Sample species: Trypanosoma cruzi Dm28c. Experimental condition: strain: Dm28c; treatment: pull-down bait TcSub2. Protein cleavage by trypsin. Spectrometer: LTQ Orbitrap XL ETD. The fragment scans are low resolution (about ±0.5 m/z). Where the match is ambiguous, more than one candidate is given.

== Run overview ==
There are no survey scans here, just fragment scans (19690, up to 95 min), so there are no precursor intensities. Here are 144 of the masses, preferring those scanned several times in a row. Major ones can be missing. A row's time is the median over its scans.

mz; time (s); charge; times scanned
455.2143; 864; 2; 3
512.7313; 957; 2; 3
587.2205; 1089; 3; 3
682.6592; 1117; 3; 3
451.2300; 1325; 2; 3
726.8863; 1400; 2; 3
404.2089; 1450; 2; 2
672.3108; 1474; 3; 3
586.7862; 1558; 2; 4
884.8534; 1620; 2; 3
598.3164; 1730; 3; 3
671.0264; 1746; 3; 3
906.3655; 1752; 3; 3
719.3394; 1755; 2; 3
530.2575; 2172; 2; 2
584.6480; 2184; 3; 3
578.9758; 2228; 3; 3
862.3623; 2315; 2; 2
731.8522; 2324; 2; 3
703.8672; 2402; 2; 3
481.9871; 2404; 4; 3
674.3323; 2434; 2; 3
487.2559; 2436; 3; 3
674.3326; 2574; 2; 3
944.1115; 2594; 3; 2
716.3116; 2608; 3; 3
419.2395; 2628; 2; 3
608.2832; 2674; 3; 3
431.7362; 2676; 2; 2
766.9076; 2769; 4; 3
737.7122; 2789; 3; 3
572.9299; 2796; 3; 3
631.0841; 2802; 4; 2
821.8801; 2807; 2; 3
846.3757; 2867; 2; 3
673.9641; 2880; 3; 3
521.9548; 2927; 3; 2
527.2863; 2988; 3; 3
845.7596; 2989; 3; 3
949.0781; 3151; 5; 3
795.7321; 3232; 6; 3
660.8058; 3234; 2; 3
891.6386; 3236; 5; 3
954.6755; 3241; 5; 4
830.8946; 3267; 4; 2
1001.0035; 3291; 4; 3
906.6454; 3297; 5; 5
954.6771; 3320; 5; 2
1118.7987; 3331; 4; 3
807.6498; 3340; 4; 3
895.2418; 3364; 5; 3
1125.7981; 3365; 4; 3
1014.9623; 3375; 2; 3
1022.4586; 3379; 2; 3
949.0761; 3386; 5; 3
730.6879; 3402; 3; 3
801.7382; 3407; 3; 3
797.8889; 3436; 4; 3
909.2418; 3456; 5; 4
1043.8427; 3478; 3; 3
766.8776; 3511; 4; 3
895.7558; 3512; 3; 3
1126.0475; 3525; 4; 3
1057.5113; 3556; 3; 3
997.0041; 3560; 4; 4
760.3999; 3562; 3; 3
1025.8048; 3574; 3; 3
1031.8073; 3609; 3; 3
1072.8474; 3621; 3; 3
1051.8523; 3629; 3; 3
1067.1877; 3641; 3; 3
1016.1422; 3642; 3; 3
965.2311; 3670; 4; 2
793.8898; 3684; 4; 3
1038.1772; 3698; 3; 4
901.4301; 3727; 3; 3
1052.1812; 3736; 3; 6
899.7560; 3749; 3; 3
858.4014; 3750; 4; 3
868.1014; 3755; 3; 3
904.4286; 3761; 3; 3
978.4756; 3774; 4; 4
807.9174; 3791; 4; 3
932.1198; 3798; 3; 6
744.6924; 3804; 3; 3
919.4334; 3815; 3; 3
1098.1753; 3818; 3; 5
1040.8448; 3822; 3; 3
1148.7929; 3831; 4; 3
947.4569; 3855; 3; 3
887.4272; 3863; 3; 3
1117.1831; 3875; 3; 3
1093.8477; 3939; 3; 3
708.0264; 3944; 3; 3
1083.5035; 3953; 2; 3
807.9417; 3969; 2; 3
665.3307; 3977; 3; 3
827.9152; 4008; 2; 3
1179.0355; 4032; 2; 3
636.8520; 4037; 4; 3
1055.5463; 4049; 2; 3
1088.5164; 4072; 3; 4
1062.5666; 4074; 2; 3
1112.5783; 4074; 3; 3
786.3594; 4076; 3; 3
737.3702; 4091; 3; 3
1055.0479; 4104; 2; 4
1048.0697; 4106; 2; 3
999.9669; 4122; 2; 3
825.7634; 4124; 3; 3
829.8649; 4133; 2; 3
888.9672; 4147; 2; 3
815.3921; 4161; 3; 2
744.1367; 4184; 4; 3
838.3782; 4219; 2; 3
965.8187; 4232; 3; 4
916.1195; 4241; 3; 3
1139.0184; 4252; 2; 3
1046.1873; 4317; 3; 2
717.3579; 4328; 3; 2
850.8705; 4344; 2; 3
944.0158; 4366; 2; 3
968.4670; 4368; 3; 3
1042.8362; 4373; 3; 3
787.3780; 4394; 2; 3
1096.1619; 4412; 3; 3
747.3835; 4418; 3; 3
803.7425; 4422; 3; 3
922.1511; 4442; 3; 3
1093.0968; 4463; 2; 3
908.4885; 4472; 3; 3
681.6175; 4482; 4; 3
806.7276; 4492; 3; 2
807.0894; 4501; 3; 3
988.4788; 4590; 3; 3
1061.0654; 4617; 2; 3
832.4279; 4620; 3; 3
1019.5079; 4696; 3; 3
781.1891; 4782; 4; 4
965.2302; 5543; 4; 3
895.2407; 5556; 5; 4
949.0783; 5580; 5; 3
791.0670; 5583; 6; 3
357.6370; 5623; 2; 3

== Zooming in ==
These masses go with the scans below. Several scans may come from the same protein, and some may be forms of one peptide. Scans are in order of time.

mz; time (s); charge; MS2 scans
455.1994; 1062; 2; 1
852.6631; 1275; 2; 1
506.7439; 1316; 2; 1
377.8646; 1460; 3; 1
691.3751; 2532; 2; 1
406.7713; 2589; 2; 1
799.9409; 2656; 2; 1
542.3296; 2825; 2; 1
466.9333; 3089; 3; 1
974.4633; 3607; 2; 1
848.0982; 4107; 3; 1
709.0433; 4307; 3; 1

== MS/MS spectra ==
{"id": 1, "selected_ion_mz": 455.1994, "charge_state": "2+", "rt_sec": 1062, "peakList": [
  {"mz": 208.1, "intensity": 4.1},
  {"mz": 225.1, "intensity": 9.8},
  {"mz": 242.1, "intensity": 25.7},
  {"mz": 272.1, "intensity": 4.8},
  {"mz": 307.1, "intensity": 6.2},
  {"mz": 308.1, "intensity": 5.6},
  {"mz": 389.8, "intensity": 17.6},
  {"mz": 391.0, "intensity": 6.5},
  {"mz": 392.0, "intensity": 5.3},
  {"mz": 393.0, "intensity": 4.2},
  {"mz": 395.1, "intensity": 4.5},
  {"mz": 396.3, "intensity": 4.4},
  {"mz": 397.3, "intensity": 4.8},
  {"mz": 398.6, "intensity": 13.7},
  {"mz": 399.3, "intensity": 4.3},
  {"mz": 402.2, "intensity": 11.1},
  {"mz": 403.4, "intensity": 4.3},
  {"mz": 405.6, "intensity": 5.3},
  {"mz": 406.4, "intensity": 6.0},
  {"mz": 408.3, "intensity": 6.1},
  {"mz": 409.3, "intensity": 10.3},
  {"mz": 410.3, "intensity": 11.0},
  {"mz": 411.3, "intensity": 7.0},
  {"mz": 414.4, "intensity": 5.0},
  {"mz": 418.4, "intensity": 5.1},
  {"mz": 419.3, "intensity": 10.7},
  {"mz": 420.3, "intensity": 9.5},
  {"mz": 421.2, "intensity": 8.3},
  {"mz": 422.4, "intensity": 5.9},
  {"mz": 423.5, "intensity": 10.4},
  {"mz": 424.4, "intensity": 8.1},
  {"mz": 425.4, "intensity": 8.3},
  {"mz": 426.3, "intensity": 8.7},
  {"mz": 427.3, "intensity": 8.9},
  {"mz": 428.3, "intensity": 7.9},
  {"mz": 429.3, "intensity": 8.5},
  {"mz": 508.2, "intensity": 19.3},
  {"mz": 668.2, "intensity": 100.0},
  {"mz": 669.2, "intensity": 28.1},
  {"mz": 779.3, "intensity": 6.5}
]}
Peaks accounted for:
307.1	y2 +C[Carbamidomethyl]K
508.2	y4 +SN
668.2	y5 +C[Carbamidomethyl]
398.6	y6²⁺ +Q
242.1	b2 +LQ
402.2	b3 +C[Carbamidomethyl]
779.3	y6-NH3
389.8	y6-H2O²⁺
225.1	b2-NH3
669.2	y5 isotope
Proposed peptides:
1. LQC[Carbamidomethyl]SNC[Carbamidomethyl]K, 0.95

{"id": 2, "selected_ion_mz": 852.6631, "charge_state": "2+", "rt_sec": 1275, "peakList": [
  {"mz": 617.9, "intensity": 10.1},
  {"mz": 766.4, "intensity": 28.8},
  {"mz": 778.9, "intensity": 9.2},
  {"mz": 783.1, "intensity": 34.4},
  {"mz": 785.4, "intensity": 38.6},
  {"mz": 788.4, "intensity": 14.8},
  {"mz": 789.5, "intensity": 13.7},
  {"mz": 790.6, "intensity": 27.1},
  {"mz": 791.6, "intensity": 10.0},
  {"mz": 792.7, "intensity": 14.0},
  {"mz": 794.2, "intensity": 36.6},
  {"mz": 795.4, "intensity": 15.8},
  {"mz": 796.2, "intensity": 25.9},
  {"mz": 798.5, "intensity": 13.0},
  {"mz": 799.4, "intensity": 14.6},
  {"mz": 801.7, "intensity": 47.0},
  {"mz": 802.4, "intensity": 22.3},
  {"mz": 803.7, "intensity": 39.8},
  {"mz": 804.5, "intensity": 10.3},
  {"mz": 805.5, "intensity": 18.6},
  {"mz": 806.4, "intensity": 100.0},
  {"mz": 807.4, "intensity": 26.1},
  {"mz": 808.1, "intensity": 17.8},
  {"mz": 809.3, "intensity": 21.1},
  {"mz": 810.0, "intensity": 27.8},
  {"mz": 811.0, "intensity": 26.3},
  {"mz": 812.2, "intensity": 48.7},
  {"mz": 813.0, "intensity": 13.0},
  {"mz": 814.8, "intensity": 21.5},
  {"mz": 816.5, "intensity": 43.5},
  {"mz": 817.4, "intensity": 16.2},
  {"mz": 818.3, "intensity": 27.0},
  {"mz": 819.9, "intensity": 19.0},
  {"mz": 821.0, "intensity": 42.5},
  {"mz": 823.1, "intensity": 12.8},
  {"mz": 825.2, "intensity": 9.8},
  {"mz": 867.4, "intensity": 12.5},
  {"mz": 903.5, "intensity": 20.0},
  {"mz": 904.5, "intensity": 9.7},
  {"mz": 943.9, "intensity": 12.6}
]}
Peaks accounted for: no ion series assigned
Proposed peptides: not identified

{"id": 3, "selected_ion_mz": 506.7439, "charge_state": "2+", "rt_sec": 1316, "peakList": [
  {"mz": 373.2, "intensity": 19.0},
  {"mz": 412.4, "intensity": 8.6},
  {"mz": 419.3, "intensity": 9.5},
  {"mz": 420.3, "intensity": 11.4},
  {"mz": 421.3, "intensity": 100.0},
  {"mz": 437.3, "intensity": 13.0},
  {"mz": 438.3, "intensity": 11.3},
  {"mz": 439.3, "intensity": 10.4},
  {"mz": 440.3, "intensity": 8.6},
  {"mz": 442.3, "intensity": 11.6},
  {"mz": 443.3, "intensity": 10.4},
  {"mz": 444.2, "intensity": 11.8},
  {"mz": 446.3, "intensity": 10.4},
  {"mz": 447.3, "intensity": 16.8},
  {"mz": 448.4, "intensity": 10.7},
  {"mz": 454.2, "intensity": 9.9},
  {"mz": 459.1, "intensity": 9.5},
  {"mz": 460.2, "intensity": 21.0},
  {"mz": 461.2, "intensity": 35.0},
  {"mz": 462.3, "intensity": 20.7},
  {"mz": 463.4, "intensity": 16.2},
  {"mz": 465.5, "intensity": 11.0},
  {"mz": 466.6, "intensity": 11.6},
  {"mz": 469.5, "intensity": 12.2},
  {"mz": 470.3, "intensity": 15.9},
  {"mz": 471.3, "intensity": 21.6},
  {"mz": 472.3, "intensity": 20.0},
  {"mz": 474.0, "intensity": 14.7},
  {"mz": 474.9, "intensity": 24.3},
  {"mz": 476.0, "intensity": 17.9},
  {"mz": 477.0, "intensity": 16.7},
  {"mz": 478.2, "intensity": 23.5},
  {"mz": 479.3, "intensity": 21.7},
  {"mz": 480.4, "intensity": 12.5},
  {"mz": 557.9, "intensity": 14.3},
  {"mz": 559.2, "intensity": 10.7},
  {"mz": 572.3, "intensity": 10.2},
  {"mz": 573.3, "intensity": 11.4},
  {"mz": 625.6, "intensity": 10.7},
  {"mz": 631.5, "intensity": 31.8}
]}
Peaks accounted for:
373.2	y3 +PTR
559.2	y5 +AD
421.3	y8²⁺ +PNA
454.2	b5
Proposed peptides:
1. GNPNAADPTR, 0.65

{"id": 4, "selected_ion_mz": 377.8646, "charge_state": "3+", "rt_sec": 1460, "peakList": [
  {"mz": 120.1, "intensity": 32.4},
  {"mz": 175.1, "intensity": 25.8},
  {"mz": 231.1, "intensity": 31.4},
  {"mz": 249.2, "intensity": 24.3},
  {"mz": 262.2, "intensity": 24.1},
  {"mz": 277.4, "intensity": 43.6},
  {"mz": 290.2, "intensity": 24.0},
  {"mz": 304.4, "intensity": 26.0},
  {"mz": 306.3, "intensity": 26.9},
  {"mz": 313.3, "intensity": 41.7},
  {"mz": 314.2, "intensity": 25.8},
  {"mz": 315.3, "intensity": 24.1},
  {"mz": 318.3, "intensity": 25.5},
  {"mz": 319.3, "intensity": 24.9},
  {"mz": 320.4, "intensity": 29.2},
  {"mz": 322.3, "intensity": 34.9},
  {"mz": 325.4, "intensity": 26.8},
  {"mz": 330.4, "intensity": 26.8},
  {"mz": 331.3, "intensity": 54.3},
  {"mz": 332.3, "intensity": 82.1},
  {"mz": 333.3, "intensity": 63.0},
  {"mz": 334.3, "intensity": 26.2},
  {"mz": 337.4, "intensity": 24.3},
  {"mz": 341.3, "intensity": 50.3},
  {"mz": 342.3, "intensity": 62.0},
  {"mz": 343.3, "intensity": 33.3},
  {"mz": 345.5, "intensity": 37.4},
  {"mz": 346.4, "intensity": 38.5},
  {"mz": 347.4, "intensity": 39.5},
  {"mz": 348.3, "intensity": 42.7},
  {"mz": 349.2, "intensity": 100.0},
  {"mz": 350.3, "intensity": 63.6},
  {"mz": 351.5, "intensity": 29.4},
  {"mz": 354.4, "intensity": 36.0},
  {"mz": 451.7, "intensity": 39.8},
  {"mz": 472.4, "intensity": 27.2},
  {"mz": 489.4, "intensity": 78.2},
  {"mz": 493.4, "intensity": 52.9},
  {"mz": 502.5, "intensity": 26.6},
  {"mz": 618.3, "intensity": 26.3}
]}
Peaks accounted for:
262.2	y2 +DK
489.4	y4 +LN
618.3	y5 +E
451.7	y7²⁺ +HF
322.3	b5²⁺
493.4	b8²⁺ +LND
120.1	immonium F
Proposed peptides:
1. TKHFELNDK, 0.85

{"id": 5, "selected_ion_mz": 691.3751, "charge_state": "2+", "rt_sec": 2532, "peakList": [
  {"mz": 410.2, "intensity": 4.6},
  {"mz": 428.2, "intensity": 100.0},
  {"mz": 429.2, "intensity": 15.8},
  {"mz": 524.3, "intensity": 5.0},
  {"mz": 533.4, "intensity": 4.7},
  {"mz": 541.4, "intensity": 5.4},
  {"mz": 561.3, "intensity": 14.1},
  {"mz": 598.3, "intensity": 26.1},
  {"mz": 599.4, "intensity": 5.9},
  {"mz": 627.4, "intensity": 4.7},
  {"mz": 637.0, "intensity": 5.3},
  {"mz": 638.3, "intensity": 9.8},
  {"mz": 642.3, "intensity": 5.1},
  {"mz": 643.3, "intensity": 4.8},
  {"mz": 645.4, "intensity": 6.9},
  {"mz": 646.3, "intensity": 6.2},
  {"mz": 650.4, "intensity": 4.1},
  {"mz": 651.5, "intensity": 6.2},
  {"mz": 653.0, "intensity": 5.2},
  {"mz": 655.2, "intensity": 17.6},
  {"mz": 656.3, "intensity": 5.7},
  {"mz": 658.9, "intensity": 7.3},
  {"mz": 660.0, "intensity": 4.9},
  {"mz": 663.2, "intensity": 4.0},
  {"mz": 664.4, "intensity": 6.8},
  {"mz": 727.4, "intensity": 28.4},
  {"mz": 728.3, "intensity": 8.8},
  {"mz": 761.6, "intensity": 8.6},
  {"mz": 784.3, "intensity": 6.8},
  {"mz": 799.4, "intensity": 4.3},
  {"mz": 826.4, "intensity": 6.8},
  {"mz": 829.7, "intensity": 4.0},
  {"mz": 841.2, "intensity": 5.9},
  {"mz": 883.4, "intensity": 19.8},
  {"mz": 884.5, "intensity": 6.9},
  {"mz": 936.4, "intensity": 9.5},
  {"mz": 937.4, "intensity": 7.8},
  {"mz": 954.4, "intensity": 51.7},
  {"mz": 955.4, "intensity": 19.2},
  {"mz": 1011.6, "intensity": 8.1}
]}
Peaks accounted for:
428.2	y4
541.4	y5 +I
598.3	y6 +G
727.4	y7 +E
826.4	y8 +V
883.4	y9 +G
1011.6	y10 +Q
655.2	b6
784.3	b7 +E
841.2	b8 +G
954.4	b9 +I
410.2	y4-H2O
524.3	y5-NH3
561.3	y11-H2O²⁺
638.3	b6-NH3
936.4	b9-H2O
429.2	y4 isotope
599.4	y6 isotope
656.3	b6 isotope
728.3	y7 isotope
884.5	y9 isotope
955.4	b9 isotope
Proposed peptides:
1. IEQQGVEGIPVGR, 0.99

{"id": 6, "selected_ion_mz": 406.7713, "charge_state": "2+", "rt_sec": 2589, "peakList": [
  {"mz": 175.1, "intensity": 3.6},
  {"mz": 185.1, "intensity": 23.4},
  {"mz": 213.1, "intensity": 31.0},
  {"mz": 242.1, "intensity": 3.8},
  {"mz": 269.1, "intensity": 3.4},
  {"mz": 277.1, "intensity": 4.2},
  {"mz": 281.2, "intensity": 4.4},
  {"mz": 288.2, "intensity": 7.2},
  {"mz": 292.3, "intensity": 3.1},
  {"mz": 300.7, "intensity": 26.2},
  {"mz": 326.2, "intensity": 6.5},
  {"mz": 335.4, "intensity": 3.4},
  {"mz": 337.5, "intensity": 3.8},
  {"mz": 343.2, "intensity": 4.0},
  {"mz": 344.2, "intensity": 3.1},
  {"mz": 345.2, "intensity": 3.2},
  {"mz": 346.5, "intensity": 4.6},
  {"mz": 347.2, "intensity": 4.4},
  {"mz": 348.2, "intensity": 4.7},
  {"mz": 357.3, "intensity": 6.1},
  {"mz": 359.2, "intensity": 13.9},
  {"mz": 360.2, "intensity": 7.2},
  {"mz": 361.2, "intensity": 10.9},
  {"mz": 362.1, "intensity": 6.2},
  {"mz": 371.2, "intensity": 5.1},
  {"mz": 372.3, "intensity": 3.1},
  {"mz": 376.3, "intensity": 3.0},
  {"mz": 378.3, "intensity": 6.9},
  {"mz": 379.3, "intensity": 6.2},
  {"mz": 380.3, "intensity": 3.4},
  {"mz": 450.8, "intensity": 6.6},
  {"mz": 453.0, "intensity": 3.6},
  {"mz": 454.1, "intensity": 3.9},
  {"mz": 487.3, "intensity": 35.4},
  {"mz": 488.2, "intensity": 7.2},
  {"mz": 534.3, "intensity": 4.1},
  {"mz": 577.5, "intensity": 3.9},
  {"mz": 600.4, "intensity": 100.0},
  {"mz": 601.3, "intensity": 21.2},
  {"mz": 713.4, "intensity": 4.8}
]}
Peaks accounted for:
175.1	y1 +R
288.2	y2 +L
359.2	y3 +A
487.3	y4 +Q
600.4	y5 +I
300.7	y5²⁺
713.4	y6 +L
213.1	b2 +VL
326.2	b3 +I
185.1	a2
488.2	y4 isotope
601.3	y5 isotope
Proposed peptides:
1. VLIQALR, 0.99

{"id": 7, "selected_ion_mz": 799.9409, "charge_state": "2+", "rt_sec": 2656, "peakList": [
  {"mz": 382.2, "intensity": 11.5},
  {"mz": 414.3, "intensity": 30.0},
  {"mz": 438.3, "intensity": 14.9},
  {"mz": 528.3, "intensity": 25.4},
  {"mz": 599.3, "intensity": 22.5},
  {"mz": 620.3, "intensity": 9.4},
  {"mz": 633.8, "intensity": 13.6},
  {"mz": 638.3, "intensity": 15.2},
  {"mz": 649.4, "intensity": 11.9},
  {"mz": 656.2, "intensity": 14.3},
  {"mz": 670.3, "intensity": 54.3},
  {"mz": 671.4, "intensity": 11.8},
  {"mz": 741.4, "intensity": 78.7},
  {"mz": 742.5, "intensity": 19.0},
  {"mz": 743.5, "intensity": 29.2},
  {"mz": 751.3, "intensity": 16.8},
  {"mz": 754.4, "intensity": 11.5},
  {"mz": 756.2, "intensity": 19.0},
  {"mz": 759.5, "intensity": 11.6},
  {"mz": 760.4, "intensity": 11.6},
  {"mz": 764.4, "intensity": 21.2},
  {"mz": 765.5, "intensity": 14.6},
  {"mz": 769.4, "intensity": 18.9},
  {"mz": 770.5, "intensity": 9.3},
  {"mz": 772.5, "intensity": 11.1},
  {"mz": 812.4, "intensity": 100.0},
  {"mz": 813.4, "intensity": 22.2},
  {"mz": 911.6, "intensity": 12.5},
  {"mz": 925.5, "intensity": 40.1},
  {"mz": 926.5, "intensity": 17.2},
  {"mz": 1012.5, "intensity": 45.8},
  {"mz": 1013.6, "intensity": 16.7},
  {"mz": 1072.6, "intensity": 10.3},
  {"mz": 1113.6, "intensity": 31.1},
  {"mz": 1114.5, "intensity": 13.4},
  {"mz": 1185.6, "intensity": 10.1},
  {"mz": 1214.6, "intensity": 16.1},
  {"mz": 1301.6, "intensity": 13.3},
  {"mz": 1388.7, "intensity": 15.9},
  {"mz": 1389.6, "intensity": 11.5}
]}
Peaks accounted for:
414.3	y4
528.3	y5 +N
599.3	y6 +A
670.3	y7 +A
741.4	y8 +A
812.4	y9 +A
925.5	y10 +I
1012.5	y11 +S
1113.6	y12 +T
1214.6	y13 +T
1301.6	y14 +S
1388.7	y15 +S
743.5	y16²⁺ +P
1185.6	b13
656.2	b7-H2O
769.4	b8-H2O
671.4	y7 isotope
742.5	y8 isotope
770.5	b8-H2O isotope
813.4	y9 isotope
926.5	y10 isotope
1013.6	y11 isotope
1114.5	y12 isotope
1389.6	y15 isotope
Proposed peptides:
1. LPSSTTSIAAAANPVAK, 0.99

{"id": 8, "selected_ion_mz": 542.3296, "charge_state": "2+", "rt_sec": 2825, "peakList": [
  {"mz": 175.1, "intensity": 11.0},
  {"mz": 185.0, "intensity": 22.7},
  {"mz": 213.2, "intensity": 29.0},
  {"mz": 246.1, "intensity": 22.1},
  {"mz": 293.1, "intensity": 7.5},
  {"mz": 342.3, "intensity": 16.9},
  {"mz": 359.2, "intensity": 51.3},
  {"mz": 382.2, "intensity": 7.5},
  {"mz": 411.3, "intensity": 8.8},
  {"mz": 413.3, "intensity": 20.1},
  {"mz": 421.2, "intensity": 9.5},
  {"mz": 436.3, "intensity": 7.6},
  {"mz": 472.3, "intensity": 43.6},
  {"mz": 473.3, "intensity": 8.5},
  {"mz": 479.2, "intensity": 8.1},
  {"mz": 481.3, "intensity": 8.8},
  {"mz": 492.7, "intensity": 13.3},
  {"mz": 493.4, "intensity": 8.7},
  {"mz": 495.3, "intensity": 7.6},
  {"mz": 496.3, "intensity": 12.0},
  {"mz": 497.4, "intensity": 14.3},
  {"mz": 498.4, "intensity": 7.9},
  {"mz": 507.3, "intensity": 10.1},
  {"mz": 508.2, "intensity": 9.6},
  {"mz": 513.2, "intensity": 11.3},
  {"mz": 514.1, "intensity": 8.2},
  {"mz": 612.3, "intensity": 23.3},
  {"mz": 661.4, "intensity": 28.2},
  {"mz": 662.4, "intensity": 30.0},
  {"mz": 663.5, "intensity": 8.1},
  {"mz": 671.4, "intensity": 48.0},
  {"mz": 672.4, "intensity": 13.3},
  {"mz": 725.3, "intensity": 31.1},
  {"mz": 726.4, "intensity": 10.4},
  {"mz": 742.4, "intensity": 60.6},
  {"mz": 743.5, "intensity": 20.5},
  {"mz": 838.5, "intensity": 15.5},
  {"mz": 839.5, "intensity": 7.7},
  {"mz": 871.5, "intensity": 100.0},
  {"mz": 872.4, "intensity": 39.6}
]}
Peaks accounted for:
175.1	y1 +R
246.1	y2 +A
359.2	y3 +I
472.3	y4 +L
671.4	y6 +QA
742.4	y7 +A
871.5	y8 +E
436.3	y8²⁺
492.7	y9²⁺ +L
213.2	b2 +VL
342.3	b3 +E
413.3	b4 +A
612.3	b6 +QA
725.3	b7 +L
838.5	b8 +I
185.0	a2
473.3	y4 isotope
672.4	y6 isotope
726.4	b7 isotope
743.5	y7 isotope
839.5	b8 isotope
872.4	y8 isotope
Proposed peptides:
1. VLEAQALIAR, 0.99

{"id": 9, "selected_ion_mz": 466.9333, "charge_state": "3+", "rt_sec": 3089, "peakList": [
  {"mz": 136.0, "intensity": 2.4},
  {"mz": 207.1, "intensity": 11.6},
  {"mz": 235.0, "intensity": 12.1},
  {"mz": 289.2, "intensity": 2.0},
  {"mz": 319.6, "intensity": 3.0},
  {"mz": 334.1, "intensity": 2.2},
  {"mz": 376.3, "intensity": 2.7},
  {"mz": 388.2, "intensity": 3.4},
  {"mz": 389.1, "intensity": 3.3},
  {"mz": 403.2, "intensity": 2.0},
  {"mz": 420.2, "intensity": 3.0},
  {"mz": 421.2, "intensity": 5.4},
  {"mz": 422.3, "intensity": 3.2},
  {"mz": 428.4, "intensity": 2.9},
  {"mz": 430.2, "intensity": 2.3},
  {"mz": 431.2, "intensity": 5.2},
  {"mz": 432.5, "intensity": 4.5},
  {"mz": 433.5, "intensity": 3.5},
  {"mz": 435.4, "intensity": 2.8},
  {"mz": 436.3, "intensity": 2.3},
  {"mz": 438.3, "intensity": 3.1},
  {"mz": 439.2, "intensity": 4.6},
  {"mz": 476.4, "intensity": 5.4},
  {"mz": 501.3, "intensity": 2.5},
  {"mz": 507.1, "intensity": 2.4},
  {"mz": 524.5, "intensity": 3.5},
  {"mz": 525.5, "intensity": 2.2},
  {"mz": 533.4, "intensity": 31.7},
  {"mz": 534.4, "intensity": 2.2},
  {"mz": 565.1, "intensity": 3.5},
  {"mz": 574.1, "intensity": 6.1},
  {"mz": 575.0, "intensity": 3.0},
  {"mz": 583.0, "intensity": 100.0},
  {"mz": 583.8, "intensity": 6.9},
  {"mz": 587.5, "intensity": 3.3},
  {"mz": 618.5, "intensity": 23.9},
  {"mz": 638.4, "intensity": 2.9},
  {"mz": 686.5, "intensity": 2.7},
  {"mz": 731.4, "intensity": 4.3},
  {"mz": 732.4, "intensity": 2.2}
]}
Peaks accounted for:
388.2	y4
501.3	y5 +L
638.4	y6 +H
376.3	y7²⁺ +L
476.4	y9²⁺ +SL
533.4	y10²⁺ +N
583.0	y11²⁺ +V
618.5	y12²⁺ +A
235.0	b2 +YA
334.1	b3 +V
430.2	b4-H2O
431.2	b4-NH3
207.1	a2
Proposed peptides:
1. YAVNSLLHLAAAR, 0.99

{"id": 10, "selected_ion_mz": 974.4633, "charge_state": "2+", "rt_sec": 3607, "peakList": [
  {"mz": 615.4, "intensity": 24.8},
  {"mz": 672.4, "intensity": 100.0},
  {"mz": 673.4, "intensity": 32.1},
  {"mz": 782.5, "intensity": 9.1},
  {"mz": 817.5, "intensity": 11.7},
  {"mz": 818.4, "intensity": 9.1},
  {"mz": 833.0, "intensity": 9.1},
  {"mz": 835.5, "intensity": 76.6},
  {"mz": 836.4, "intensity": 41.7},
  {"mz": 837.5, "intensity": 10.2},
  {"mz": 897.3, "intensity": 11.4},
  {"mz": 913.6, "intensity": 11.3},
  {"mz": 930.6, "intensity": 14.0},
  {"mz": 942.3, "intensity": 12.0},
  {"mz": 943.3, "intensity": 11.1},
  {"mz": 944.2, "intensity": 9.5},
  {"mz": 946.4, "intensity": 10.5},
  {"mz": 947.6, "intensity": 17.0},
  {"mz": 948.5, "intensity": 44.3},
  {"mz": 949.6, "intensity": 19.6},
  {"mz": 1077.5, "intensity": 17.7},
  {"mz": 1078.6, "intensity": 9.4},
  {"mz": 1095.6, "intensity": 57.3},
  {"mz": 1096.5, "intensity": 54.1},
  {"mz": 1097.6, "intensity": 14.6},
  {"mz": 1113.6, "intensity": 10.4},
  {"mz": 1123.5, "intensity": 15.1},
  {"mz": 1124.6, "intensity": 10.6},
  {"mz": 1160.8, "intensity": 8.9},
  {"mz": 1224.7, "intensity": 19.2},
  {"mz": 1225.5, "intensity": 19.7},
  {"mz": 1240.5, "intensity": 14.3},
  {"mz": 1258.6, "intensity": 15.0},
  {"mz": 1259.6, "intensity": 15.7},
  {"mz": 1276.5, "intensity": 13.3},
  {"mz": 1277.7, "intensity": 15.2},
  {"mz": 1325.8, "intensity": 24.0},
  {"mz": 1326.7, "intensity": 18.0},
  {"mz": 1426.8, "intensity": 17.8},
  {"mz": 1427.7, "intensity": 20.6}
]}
Peaks accounted for:
615.4	y5
672.4	y6 +G
835.5	y7 +Y
948.5	y8 +L
1095.6	y9 +F
1224.7	y10 +E
1325.8	y11 +T
1426.8	y12 +T
1113.6	b10
1276.5	b11 +Y
817.5	y7-H2O
1258.6	b11-H2O
673.4	y6 isotope
836.4	y7 isotope
949.6	y8 isotope
1326.7	y11 isotope
Proposed peptides:
1. TFDGTTTEFLYGPEEIK, 0.99

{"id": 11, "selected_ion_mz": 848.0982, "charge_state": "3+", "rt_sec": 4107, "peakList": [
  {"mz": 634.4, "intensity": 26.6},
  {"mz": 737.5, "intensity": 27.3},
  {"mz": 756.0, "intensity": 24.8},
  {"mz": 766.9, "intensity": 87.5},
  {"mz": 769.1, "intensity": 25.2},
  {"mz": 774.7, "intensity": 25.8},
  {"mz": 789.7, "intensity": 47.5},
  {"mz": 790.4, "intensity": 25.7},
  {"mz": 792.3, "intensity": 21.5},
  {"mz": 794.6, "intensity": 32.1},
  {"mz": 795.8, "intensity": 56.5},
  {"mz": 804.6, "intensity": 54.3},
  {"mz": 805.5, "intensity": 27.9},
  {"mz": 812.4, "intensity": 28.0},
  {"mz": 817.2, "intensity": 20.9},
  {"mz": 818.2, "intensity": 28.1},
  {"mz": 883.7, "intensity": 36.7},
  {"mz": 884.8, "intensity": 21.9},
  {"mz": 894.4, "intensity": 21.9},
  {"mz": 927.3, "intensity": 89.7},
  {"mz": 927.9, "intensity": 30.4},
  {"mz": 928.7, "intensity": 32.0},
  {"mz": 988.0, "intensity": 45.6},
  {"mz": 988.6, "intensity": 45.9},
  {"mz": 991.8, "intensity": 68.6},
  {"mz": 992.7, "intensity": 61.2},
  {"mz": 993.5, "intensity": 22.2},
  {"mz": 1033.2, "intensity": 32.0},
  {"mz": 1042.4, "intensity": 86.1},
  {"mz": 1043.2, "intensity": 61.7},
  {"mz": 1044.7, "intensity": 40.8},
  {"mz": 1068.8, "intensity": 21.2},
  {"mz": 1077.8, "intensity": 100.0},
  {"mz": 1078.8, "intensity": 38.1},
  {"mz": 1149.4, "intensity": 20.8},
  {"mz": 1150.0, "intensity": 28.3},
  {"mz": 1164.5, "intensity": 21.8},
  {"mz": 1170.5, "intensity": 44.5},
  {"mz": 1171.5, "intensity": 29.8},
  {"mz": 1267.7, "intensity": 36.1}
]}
Peaks accounted for:
737.5	y7
804.6	y15²⁺
883.7	y17²⁺ +SA
927.3	y18²⁺ +S
991.8	y19²⁺ +E
1042.4	y20²⁺ +T
1077.8	y21²⁺ +A
1170.5	y23²⁺ +GQ
1149.4	b12
1068.8	y21-H2O²⁺
993.5	a11
Proposed peptides:
1. AMGQATESSASQLEQTALALLGHAR at M+1, 0.90

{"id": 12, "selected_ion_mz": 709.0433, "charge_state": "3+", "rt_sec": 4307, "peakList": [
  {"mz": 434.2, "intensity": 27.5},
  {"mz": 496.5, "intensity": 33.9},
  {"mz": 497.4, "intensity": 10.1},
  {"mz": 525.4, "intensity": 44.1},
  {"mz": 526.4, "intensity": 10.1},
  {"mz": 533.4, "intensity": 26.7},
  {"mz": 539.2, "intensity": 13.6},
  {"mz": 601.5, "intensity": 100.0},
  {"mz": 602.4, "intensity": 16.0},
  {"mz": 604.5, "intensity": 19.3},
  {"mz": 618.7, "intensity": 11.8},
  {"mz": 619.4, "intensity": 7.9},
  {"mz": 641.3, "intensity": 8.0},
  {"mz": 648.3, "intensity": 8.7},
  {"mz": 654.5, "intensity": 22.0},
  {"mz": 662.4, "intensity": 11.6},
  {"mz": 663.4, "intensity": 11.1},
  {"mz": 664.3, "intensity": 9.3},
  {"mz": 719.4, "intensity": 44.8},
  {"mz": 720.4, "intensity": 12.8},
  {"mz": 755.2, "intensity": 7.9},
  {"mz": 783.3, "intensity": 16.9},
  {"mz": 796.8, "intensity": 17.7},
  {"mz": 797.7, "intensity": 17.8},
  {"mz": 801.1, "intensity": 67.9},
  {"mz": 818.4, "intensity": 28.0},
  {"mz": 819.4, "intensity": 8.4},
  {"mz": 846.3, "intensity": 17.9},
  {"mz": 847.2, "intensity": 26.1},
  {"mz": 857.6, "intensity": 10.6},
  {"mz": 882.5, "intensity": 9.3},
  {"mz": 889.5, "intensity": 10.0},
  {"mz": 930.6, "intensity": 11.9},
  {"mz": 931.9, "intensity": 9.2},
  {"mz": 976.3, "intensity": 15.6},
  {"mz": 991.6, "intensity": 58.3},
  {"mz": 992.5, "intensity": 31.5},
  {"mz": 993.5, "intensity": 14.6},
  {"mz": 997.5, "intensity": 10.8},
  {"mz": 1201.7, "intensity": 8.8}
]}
Peaks accounted for:
434.2	y3 +C[Carbamidomethyl]VR
533.4	y4 +V
719.4	y6 +DA
818.4	y7 +V
889.5	y8 +A
801.1	y15²⁺
857.6	y16²⁺ +L
525.4	b5
654.5	b13²⁺
976.3	b19²⁺
604.5	y5 or b6-H2O
526.4	b5 isotope
720.4	y6 isotope
819.4	y7 isotope
Proposed peptides:
1. ALVQLPPSMIDAAVDAVC[Carbamidomethyl]VR, 0.90

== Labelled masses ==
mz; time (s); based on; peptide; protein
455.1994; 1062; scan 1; LQC[Carbamidomethyl]SNC[Carbamidomethyl]K; 60S ribosomal protein L44 (V5BRN9)
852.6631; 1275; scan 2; unassigned; -
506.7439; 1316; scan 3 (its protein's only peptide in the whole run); GNPNAADPTR (uncertain); Pre-mRNA-splicing factor SLU7 (V5DAD7), if the peptide is right (rests on one peptide)
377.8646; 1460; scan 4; TKHFELNDK; 60S ribosomal protein L44 (V5BRN9)
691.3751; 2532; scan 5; IEQQGVEGIPVGR; Symplekin C-terminal domain-containing protein (V5B755)
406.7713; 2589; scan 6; VLIQALR; Symplekin C-terminal domain-containing protein (V5B755)
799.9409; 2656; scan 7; LPSSTTSIAAAANPVAK; Symplekin C-terminal domain-containing protein (V5B755)
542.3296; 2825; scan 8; VLEAQALIAR; Symplekin C-terminal domain-containing protein (V5B755)
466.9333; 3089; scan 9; YAVNSLLHLAAAR; Symplekin C-terminal domain-containing protein (V5B755)
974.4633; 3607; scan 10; TFDGTTTEFLYGPEEIK; Symplekin C-terminal domain-containing protein (V5B755)
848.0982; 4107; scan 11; AMGQATESSASQLEQTALALLGHAR at M+1; Symplekin C-terminal domain-containing protein (V5B755)
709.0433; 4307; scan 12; ALVQLPPSMIDAAVDAVC[Carbamidomethyl]VR; Symplekin C-terminal domain-containing protein (V5B755)

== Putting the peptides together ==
- Scans 1 and 4: 2 peptides of 60S ribosomal protein L44 (TCDM_14120, V5BRN9). These scans cover residues 72-78 and 88-96 of its 106 residues.
- Scans 5, 6, 7, 8, 9, 10, 11 and 12: 8 peptides of Symplekin C-terminal domain-containing protein (TCDM_10532, V5B755). These scans cover residues 563-575, 626-655, 868-880, 931-947, 1069-1093, 1299-1315 and 1418-1424 of its 1450 residues.